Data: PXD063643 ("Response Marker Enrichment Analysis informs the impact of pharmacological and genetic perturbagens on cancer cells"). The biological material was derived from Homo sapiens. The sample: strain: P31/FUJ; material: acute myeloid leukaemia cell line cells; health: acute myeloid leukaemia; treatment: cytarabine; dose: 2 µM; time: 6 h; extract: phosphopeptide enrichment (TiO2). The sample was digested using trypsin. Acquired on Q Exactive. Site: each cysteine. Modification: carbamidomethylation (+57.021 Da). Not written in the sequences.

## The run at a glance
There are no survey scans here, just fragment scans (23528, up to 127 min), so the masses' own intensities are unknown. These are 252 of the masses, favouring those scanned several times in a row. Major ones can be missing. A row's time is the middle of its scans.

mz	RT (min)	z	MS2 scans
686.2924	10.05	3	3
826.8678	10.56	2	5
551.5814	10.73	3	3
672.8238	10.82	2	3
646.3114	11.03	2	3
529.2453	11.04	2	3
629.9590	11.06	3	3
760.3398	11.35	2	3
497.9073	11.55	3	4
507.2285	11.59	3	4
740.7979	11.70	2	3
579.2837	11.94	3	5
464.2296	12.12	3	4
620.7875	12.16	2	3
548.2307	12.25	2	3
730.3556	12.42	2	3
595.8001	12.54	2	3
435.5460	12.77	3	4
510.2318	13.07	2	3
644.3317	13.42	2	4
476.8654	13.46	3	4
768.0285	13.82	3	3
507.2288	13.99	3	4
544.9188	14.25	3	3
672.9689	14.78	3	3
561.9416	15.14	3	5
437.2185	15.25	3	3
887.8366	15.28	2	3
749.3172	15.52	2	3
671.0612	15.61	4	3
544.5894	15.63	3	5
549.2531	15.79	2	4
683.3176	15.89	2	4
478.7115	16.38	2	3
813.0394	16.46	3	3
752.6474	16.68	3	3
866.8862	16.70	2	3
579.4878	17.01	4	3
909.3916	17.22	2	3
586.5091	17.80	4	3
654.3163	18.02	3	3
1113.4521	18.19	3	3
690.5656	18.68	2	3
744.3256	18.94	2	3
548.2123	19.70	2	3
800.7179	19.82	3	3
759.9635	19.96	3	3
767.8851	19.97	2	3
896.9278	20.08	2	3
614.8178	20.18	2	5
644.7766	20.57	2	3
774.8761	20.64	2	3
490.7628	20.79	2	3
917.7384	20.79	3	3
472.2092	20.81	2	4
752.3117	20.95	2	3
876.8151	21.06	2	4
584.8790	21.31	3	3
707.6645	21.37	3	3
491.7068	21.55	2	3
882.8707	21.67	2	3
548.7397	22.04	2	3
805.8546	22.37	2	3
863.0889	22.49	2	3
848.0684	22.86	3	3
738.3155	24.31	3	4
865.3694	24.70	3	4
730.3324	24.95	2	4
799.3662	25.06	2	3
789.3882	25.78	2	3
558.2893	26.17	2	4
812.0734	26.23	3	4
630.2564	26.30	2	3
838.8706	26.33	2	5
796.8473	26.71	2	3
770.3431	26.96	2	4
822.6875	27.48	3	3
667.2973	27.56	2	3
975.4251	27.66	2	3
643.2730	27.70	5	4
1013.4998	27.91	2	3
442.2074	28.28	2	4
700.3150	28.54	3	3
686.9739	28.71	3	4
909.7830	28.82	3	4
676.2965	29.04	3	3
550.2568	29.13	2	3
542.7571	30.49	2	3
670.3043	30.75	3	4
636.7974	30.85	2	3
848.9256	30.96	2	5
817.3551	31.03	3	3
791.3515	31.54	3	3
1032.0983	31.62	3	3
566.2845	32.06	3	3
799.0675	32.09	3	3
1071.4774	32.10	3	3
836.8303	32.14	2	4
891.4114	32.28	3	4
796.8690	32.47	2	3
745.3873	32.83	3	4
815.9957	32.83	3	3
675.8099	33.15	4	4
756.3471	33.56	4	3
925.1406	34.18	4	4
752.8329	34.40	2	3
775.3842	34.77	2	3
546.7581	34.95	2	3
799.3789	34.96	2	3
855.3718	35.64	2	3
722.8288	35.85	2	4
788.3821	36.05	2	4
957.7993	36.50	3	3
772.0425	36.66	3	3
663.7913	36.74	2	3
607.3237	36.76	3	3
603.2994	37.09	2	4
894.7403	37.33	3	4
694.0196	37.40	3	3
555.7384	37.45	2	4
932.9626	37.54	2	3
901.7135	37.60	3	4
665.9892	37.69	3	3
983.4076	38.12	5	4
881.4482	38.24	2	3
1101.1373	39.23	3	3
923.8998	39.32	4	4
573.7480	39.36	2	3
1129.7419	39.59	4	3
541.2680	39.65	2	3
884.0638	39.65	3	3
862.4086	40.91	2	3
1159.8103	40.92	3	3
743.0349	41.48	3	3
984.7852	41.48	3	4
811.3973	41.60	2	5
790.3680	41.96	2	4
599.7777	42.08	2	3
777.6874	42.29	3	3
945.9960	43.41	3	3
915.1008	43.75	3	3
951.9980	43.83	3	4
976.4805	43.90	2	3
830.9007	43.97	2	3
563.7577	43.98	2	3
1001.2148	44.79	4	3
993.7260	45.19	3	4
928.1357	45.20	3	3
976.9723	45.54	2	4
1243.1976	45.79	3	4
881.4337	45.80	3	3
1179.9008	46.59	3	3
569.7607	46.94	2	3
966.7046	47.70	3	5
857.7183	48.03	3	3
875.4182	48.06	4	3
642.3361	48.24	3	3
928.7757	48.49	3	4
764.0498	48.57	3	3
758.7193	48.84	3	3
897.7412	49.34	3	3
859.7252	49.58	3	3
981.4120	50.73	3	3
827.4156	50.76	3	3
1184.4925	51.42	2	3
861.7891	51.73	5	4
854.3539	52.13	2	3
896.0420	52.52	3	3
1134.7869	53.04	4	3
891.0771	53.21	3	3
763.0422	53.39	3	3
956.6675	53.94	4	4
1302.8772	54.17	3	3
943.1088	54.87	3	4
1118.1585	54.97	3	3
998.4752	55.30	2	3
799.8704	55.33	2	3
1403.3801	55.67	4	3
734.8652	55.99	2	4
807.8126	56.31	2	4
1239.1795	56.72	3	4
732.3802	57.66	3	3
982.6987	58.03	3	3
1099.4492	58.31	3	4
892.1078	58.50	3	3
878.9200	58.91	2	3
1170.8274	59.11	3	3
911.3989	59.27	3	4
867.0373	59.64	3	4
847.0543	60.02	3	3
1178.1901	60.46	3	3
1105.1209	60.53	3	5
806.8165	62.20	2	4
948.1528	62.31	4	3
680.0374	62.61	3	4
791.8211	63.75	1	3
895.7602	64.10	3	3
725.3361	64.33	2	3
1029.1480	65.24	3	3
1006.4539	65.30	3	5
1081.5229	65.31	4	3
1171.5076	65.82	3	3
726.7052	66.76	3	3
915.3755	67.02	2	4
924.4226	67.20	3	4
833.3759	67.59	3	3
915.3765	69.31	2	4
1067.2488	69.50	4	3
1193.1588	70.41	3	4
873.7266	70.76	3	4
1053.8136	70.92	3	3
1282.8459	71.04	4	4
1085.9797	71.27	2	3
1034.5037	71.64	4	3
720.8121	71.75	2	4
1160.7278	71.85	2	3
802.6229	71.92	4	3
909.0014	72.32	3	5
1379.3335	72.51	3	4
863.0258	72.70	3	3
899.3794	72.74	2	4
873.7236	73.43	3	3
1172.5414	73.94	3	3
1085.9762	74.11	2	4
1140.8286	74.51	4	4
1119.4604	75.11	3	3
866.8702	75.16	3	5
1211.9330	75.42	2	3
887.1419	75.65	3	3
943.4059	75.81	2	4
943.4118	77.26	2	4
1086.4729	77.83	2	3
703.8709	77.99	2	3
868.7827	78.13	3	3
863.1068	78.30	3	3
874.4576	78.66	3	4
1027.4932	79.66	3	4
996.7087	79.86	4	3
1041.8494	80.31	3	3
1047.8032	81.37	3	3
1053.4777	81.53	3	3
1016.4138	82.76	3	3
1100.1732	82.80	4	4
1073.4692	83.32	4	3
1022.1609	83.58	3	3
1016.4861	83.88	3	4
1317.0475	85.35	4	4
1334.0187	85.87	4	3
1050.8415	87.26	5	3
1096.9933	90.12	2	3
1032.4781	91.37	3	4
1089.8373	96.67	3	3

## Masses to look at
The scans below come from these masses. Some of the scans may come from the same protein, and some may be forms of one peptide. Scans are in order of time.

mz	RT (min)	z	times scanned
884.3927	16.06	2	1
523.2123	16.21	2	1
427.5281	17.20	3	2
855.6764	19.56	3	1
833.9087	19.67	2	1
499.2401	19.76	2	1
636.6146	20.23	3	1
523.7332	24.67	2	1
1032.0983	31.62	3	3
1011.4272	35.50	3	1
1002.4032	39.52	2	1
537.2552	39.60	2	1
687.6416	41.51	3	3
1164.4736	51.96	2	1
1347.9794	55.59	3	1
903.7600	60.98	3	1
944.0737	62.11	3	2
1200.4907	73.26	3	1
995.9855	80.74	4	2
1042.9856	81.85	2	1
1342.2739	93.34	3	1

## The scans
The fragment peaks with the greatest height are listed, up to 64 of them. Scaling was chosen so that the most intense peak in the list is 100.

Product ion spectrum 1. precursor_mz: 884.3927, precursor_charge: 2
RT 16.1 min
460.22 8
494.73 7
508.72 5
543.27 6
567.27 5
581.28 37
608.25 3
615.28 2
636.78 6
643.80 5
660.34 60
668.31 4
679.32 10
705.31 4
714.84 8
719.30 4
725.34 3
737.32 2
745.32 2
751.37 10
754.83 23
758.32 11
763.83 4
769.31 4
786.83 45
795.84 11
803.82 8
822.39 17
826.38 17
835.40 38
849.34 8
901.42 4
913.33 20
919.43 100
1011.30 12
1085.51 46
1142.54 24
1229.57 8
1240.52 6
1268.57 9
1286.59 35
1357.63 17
Proposed peptides:
#1 VAAAAGSGPS[+79.9663]PPGSPGHDR, probability 99%
Peak annotations:
ion	m/z
y9^2	460.22
y10-H3PO4^2	494.73
y11-H3PO4^2	543.27
y5	581.28
y13-H3PO4^2	615.28
y14-H3PO4^2	643.80
y6	668.31
y15-H3PO4^2	679.32
y16-H3PO4^2	714.84
y15-H2O^2	719.30
y7	725.34
b10-H3PO4	751.37
y16-H2O^2	754.83
y16^2	763.83
y8	822.39
parent-H3PO4^2	835.40
b10	849.34
y9-H2O	901.42
y9	919.43
y11-H3PO4	1085.51
y12-H3PO4	1142.54
y13-H3PO4	1229.57
y12	1240.52
y14-H3PO4	1286.59
y15-H3PO4	1357.63

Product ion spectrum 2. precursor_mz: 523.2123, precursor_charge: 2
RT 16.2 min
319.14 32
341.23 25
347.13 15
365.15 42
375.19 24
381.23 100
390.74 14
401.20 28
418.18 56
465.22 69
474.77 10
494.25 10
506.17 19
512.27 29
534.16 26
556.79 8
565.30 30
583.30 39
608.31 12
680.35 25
Proposed peptides:
#1 [-17.0265]-QSS[+79.9663]PAMPHK, probability 80%
#2 [-17.0265]-QS[+79.9663]SPAMPHK, probability 15%
The peaks do not settle the modification site.
Peak annotations for the first candidate:
ion	m/z
b4-H3PO4	365.15
y7-H3PO4^2	375.19
y4-H2O	494.25
a5	506.17
y4	512.27
b5	534.16
y5	583.30
y6	680.35

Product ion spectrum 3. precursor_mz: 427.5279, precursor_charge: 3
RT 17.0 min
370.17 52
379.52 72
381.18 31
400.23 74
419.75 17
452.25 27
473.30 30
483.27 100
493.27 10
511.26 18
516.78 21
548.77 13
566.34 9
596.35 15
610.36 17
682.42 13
Proposed peptides:
#1 S[+79.9663]QEM[+15.9949]VHLVNK, probability 90%
Peak annotations:
ion	m/z
y4	473.30
y8^2	493.27
y9-NH3^2	548.77
y5	610.36

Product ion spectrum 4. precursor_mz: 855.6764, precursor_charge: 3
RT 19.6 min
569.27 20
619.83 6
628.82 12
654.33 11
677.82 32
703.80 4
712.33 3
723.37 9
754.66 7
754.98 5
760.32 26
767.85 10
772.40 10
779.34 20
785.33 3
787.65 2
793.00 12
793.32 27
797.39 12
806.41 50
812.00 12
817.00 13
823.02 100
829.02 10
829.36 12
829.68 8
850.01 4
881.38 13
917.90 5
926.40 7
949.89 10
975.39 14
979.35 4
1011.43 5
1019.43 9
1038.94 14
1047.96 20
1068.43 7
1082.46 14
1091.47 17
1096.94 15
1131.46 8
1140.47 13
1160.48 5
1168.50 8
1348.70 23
Proposed peptides:
#1 MGPSGGEGMEPERRDS[+79.9663]QDGSSYR, probability 90%
Peak annotations:
ion	m/z
y5	569.27
y11^2	703.80
y13-H3PO4^2	767.85
b15-NH3^2	785.33
y22^3	812.00
parent-H3PO4^3	823.02
parent-NH3^3	850.01
y14^2	881.38
y16-H3PO4^2	926.40
b18-H3PO4^2	949.89
y16^2	975.39
y8	979.35
y18-H3PO4^2	1019.43
y19-H3PO4^2	1047.96
y18^2	1068.43
y20-H3PO4^2	1091.47
y19^2	1096.94
y20-H2O^2	1131.46
y20^2	1140.47
y22-H3PO4^2	1168.50

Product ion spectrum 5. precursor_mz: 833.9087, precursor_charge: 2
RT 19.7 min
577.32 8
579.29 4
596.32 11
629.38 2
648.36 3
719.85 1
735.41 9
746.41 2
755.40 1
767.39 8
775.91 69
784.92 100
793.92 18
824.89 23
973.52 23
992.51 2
Proposed peptides:
#1 QERLS[+79.9663]PEVAPPAHR, probability 60%
Peak annotations:
ion	m/z
y5	577.32
b5-H3PO4	596.32
y6	648.36
parent-H3PO4^2	784.92
parent-H2O^2	824.89
y9	973.52
b9-H3PO4	992.51

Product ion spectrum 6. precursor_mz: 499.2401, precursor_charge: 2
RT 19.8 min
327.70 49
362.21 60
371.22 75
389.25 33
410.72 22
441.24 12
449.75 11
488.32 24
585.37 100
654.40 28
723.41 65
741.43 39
Proposed peptides:
#1 ASSS[+79.9663]PVTLR, probability 98%
Peak annotations:
ion	m/z
y6-H3PO4^2	327.70
y7-H3PO4^2	371.22
y3	389.25
y4	488.32
y5	585.37
y6-H3PO4	654.40
y7-H3PO4	741.43

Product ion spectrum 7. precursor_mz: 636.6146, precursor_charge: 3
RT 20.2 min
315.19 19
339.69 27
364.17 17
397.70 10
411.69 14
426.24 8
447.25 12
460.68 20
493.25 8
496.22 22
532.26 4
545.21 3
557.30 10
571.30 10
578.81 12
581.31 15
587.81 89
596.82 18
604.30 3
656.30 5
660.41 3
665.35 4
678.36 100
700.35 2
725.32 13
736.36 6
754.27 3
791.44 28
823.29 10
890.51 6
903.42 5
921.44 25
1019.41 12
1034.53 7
Proposed peptides:
#1 ANS[+79.9663]KSEGS[+79.9663]PVLPHEPAK, probability 90%
#2 ANSKS[+79.9663]EGS[+79.9663]PVLPHEPAK, probability 10%
The peaks do not settle the modification site.
Peak annotations for the first candidate:
ion	m/z
y6^2	339.69
y4-H2O	426.24
b9-H3PO4^2	460.68
PHEPA internal	532.26
y11-H3PO4^2	557.30
y5	581.31
b7-H3PO4	656.30
y13-H3PO4^2	665.35
y6	678.36
b7	754.27
y7	791.44
b8-H3PO4	823.29
y8	890.51
b10-H3PO4	1019.41

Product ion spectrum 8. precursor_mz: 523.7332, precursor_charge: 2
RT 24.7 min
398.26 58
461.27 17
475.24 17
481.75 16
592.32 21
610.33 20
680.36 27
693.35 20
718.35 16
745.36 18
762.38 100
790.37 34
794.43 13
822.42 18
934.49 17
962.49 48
Proposed peptides:
#1 SVS[+79.9663]TMNLSK, probability 65%
#2 S[+79.9663]VSTMNLSK, probability 30%
The peaks do not settle the modification site.
Peak annotations for the first candidate:
ion	m/z
y4	461.27
y5	592.32
y6	693.35
y7-H3PO4	762.38

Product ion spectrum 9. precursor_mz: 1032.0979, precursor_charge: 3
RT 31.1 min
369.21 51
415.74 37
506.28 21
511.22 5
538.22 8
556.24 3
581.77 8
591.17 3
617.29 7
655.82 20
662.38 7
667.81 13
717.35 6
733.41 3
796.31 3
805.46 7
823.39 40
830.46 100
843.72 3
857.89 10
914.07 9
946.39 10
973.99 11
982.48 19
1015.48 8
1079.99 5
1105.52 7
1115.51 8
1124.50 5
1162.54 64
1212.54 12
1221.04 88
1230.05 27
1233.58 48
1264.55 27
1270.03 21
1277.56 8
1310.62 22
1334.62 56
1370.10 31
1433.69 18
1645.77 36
Proposed peptides:
#1 AGEPNSPDAEEANS[+79.9663]PDVTAGCDPAGVHPPR, probability 90%
Peak annotations:
ion	m/z
y8^2	415.74
y4	506.28
b6	556.24
y11^2	581.77
y12^2	617.29
y6	662.38
y13^2	667.81
y14^2	717.35
y7	733.41
y16^2	823.39
y8	830.46
y17-H3PO4^2	857.89
y27^3	946.39
y10	1105.52
y11	1162.54
y24-H3PO4^2	1221.04
y12	1233.58
y25-H3PO4^2	1264.55
y24^2	1270.03
y13	1334.62
y27-H3PO4^2	1370.10
y14	1433.69
y16	1645.77

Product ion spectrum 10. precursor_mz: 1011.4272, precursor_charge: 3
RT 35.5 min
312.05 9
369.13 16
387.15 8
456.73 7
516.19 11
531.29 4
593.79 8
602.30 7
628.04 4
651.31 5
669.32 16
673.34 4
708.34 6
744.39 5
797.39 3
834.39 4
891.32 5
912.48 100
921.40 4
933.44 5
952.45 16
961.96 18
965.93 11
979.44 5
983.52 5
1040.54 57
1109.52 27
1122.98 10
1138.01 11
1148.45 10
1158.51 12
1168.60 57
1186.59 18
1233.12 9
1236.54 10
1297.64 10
Proposed peptides:
#1 [+42.0106]-AESGESGGPPGSQDS[+79.9663]AAGAEGAGAPAAAASAEPK, probability 45%
#2 [+42.0106]-AESGESGGPPGS[+79.9663]QDSAAGAEGAGAPAAAASAEPK, probability 45%
The peaks do not settle the modification site.
Peak annotations for the first candidate:
ion	m/z
b4	387.15
y10^2	456.73
b5	516.19
y5	531.29
y7	673.34
y8	744.39
y10	912.48
y11	983.52
y12	1040.54
y26-H3PO4^2	1109.52
y27-H3PO4^2	1138.01
y26^2	1158.51
y14	1168.60
y15	1297.64

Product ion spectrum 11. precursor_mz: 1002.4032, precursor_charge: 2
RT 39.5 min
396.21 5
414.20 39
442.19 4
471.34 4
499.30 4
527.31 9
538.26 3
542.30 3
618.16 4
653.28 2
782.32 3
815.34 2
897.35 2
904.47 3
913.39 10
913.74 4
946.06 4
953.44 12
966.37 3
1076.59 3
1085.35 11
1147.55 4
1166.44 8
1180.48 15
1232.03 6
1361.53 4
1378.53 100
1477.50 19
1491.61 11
Proposed peptides:
#1 IYHLPDAES[+79.9663]DEDEDFK at M+1, probability 80%
Peak annotations:
ion	m/z
b3-H2O	396.21
y4	538.26
y5	653.28
y6	782.32
y7	897.35
y8-H3PO4	966.37
y10-H3PO4	1166.44
y12-H3PO4	1378.53
y13-H3PO4	1491.61

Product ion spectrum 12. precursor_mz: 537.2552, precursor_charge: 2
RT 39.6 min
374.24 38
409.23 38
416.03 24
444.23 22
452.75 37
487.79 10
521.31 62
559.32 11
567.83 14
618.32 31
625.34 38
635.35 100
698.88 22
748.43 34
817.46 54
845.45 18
Proposed peptides:
#1 ASS[+79.9663]LNFLNK, probability 95%
Peak annotations:
ion	m/z
y3	374.24
y7-H3PO4^2	409.23
y8-H3PO4^2	452.75
y4	521.31
y5-NH3	618.32
y5	635.35
y6	748.43
y7-H3PO4	817.46

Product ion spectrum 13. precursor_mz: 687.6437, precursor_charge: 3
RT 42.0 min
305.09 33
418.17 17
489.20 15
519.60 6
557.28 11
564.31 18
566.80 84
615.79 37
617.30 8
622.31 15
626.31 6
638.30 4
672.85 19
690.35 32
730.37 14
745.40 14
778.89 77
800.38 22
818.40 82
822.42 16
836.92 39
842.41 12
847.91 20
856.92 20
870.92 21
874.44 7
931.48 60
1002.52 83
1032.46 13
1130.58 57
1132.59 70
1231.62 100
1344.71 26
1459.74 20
Proposed peptides:
#1 SYS[+79.9663]SPDITQAIQEEEKR, probability 65%
#2 SYSS[+79.9663]PDITQAIQEEEKR, probability 20%
#3 S[+79.9663]YSSPDITQAIQEEEKR, probability 10%
The peaks do not settle the modification site.
Peak annotations for the first candidate:
ion	m/z
y9-NH3^2	557.28
y11^2	672.85
y5	690.35
y12^2	730.37
y13^2	778.89
y6-H2O	800.38
y6	818.40
y14^2	822.42
y15-H3PO4^2	856.92
y7	931.48
y8	1002.52
b10-H3PO4	1032.46
y9	1130.58
y10	1231.62
y11	1344.71
y12	1459.74

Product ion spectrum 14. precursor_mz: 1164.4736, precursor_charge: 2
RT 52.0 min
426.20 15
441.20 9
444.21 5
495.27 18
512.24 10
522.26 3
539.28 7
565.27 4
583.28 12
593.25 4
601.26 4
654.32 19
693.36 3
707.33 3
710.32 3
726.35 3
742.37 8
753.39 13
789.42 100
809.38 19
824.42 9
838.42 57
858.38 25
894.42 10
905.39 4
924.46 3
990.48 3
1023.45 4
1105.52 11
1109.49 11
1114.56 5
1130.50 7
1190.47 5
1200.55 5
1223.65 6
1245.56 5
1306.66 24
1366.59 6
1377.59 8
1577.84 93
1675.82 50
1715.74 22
Proposed peptides:
#1 LSLFSDGDSSES[+79.9663]EDTLSSSER, probability 50%
Peak annotations:
ion	m/z
y5	565.27
y8	894.42
y9	1023.45
y10	1190.47

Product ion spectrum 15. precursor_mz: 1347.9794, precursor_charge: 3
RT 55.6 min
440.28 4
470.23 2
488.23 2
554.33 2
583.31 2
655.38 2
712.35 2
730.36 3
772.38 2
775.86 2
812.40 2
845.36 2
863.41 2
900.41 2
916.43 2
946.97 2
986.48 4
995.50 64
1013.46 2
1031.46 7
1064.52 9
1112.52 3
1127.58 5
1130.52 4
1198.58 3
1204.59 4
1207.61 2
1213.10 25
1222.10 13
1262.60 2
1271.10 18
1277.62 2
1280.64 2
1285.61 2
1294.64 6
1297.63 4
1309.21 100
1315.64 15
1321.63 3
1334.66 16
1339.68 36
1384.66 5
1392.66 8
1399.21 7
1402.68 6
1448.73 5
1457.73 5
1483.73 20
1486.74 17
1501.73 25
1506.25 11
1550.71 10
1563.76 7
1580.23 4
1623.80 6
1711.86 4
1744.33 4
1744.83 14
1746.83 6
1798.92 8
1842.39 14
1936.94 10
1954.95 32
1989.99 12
Proposed peptides:
#1 SVVSDLEADDVKGSVPLSSS[+79.9663]PPATHFPDETEITNPVPK, probability 85%
#2 SVVSDLEADDVKGSVPLSS[+79.9663]SPPATHFPDETEITNPVPK, probability 10%
#3 SVVSDLEADDVKGSVPLS[+79.9663]SSPPATHFPDETEITNPVPK, probability 5%
The peaks do not settle the modification site.
Peak annotations for the first candidate:
ion	m/z
y4	440.28
b5-H2O	470.23
b5	488.23
y5	554.33
b6-H2O	583.31
y6	655.38
b7-H2O	712.35
b7	730.36
y14^2	812.40
b9	916.43
y17^2	946.97
y18-H2O^2	986.48
y18^2	995.50
b10	1031.46
b11-H2O	1112.52
y10	1127.58
b11	1130.52
y23-H3PO4^2	1222.10
y23-NH3^2	1262.60
y23^2	1271.10
b13-H2O	1297.63
b13	1315.64
y12	1339.68
b14-H2O	1384.66
y26^2	1392.66
b14	1402.68
b15-H2O	1483.73
y13	1486.74
b15	1501.73
y28^2	1506.25
y29^2	1563.76
y14	1623.80
b17	1711.86
b18	1798.92
b20-H3PO4	1954.95
y18	1989.99

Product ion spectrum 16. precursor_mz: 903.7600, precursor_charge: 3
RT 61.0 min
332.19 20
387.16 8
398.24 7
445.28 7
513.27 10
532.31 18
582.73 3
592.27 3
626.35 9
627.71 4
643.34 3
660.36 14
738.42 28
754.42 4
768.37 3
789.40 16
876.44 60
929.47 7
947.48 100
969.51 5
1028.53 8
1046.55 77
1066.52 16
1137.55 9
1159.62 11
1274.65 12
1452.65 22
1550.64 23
Proposed peptides:
#1 GLQVDLQS[+79.9663]DGAAAEDIVASEQSLGQK, probability 99%
Peak annotations:
ion	m/z
y3	332.19
b4	398.24
y4	445.28
b5	513.27
y5	532.31
b6	626.35
y6-NH3	643.34
y6	660.36
b7	754.42
y7	789.40
y8	876.44
y9-H2O	929.47
y9	947.48
y10-H2O	1028.53
y10	1046.55
b11-H3PO4	1066.52
b12-H3PO4	1137.55
y11	1159.62
y12	1274.65
b15-H3PO4	1452.65
b15	1550.64

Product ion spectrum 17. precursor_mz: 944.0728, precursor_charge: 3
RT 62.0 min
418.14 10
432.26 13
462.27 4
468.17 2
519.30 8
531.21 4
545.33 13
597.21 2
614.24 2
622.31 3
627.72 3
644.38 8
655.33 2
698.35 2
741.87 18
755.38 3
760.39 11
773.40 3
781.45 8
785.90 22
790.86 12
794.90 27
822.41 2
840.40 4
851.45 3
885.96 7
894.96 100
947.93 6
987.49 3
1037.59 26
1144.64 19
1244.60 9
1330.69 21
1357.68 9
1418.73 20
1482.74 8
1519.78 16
Proposed peptides:
#1 [+42.0106]-MEDLDQS[+79.9663]PLVSSSDS[+79.9663]PPRPQPAFK, probability 55%
#2 [+42.0106]-MEDLDQS[+79.9663]PLVSS[+79.9663]SDSPPRPQPAFK, probability 15%
#3 [+42.0106]-MEDLDQS[+79.9663]PLVSSS[+79.9663]DSPPRPQPAFK, probability 15%
The peaks do not settle the modification site.
Peak annotations for the first candidate:
ion	m/z
y4	462.27
y9^2	519.30
b4	531.21
y13-H3PO4^2	698.35
y14-H3PO4^2	741.87
y14^2	790.86
y15^2	840.40
y9	1037.59
y14-H3PO4	1482.74

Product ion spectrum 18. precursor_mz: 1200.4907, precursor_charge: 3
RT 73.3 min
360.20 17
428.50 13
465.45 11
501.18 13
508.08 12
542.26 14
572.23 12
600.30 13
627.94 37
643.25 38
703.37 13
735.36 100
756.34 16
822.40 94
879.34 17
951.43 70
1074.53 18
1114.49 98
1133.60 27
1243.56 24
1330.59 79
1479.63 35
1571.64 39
Proposed peptides:
#1 EKPS[+79.9663]FIDLETFNAGSDVGS[+79.9663]DSEYESPFMGGAR, probability 45%
#2 EKPSFIDLETFNAGS[+79.9663]DVGS[+79.9663]DSEYESPFMGGAR, probability 20%
#3 EKPSFIDLET[+79.9663]FNAGSDVGS[+79.9663]DSEYESPFMGGAR, probability 15%
The peaks do not settle the modification site.
Peak annotations for the first candidate:
ion	m/z
y4	360.20
y7	735.36
y8	822.40
y9	951.43
y10	1114.49
y11	1243.56
y12	1330.59
y15-H3PO4	1571.64

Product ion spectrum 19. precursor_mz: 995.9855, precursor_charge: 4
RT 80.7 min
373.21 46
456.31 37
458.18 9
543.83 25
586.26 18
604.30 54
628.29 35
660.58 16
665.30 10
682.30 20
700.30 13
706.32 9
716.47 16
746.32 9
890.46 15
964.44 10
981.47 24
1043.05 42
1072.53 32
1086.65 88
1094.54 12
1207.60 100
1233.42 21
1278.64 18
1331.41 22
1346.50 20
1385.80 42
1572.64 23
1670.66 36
Proposed peptides:
#1 ILLPS[+79.9663]FQDSEDDDDILPNMDKNPTTPSSVIFPLVK, probability 30%
#2 ILLPSFQDS[+79.9663]EDDDDILPNMDKNPTTPSSVIFPLVK, probability 30%
The peaks do not settle the modification site.
Peak annotations for the first candidate:
ion	m/z
y4	456.31
y10^2	543.83
PNMDK internal	586.26
b5	604.30
y6	716.47
y19^2	1043.05
y10	1086.65
y13	1385.80
b14-H3PO4	1572.64
b14	1670.66

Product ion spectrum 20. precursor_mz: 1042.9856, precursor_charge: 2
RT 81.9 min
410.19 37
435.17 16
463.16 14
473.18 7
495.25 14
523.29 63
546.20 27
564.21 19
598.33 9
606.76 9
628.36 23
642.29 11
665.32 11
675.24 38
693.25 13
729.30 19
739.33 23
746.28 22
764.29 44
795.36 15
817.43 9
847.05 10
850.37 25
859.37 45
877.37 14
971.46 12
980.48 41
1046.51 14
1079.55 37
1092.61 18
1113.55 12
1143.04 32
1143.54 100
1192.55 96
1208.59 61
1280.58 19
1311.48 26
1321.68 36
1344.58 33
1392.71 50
Proposed peptides:
#1 [-17.0265]-QMGYTEAIEVIQAASS[+79.9663]PVK, probability 75%
#2 [-17.0265]-QMGYTEAIEVIQAAS[+79.9663]SPVK, probability 15%
The peaks do not settle the modification site.
Peak annotations for the first candidate:
ion	m/z
b4	463.16
b5-H2O	546.20
b5	564.21
b6-H2O	675.24
b6	693.25
y7	739.33
b7-H2O	746.28
b7	764.29
y8-NH3	850.37
b8-H2O	859.37
b8	877.37
y9	980.48
y10	1079.55
y11	1208.59
y12	1321.68
y13	1392.71

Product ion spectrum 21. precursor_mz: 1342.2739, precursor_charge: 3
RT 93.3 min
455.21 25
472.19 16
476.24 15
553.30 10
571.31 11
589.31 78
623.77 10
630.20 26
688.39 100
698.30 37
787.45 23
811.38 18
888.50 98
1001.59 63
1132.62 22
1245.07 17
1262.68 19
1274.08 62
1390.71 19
Proposed peptides:
#1 LNTLEPLEDQDLPMNELDES[+79.9663]EEEEMITVVLEEAK, probability 80%
#2 LNT[+79.9663]LEPLEDQDLPMNELDESEEEEMITVVLEEAK, probability 10%
The peaks do not settle the modification site.
Peak annotations for the first candidate:
ion	m/z
PLED internal	455.21
y4	476.24
b5-H2O	553.30
b5	571.31
y5	589.31
y6	688.39
y7	787.45
y8	888.50
y9	1001.59
y10	1132.62
y12	1390.71

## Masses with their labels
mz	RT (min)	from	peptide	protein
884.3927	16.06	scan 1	VAAAAGSGPS[+79.9663]PPGSPGHDR	PI4K2A
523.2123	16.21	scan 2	[-17.0265]-QSS[+79.9663]PAMPHK (site uncertain)	TNIK
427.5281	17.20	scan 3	S[+79.9663]QEM[+15.9949]VHLVNK	CD44
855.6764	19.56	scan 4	MGPSGGEGMEPERRDS[+79.9663]QDGSSYR	LASP1
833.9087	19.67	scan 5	QERLS[+79.9663]PEVAPPAHR (uncertain)	SNIP1, if the peptide is right
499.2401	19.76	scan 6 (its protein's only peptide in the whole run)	ASSS[+79.9663]PVTLR	SLA (rests on one peptide)
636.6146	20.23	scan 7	ANS[+79.9663]KSEGS[+79.9663]PVLPHEPAK (site uncertain)	TNIK
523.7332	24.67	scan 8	SVS[+79.9663]TMNLSK (site uncertain)	MAP7
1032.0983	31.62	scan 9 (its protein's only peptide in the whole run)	AGEPNSPDAEEANS[+79.9663]PDVTAGCDPAGVHPPR	NSUN2 (rests on one peptide)
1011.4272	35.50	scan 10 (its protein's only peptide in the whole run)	[+42.0106]-AESGESGGPPGSQDS[+79.9663]AAGAEGAGAPAAAASAEPK (site uncertain)	UBQLN1 (rests on one peptide)
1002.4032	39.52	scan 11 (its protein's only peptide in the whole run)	IYHLPDAES[+79.9663]DEDEDFK at M+1 (uncertain)	SEPTIN2, if the peptide is right (rests on one peptide)
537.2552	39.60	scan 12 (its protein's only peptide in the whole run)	ASS[+79.9663]LNFLNK	KLC2 (rests on one peptide)
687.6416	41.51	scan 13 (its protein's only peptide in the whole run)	SYS[+79.9663]SPDITQAIQEEEKR (site uncertain)	USP8 (rests on one peptide)
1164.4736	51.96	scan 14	LSLFSDGDSSES[+79.9663]EDTLSSSER (uncertain)	VRK3, if the peptide is right
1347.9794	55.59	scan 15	SVVSDLEADDVKGSVPLSSS[+79.9663]PPATHFPDETEITNPVPK (site uncertain)	TOP2A
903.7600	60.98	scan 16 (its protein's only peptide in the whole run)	GLQVDLQS[+79.9663]DGAAAEDIVASEQSLGQK	MCM4 (rests on one peptide)
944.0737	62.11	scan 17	[+42.0106]-MEDLDQS[+79.9663]PLVSSSDS[+79.9663]PPRPQPAFK (site uncertain)	RTN4
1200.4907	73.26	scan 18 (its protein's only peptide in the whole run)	EKPS[+79.9663]FIDLETFNAGSDVGS[+79.9663]DSEYESPFMGGAR (site uncertain)	SLC39A3 (rests on one peptide)
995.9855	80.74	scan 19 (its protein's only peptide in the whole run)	ILLPS[+79.9663]FQDSEDDDDILPNMDKNPTTPSSVIFPLVK (only a guess)	MIS18BP1, if the peptide is right (rests on one peptide)
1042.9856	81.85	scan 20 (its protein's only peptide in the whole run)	[-17.0265]-QMGYTEAIEVIQAASS[+79.9663]PVK (site uncertain)	NFKB1 (rests on one peptide)
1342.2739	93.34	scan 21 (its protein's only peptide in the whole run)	LNTLEPLEDQDLPMNELDES[+79.9663]EEEEMITVVLEEAK (site uncertain)	LTV1 (rests on one peptide)

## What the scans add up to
- Scans 2 and 7: 2 peptides of TRAF2 and NCK-interacting protein kinase (TNIK, Q9UKE5). These scans cover residues 546-554 and 762-778 of its 1360 residues.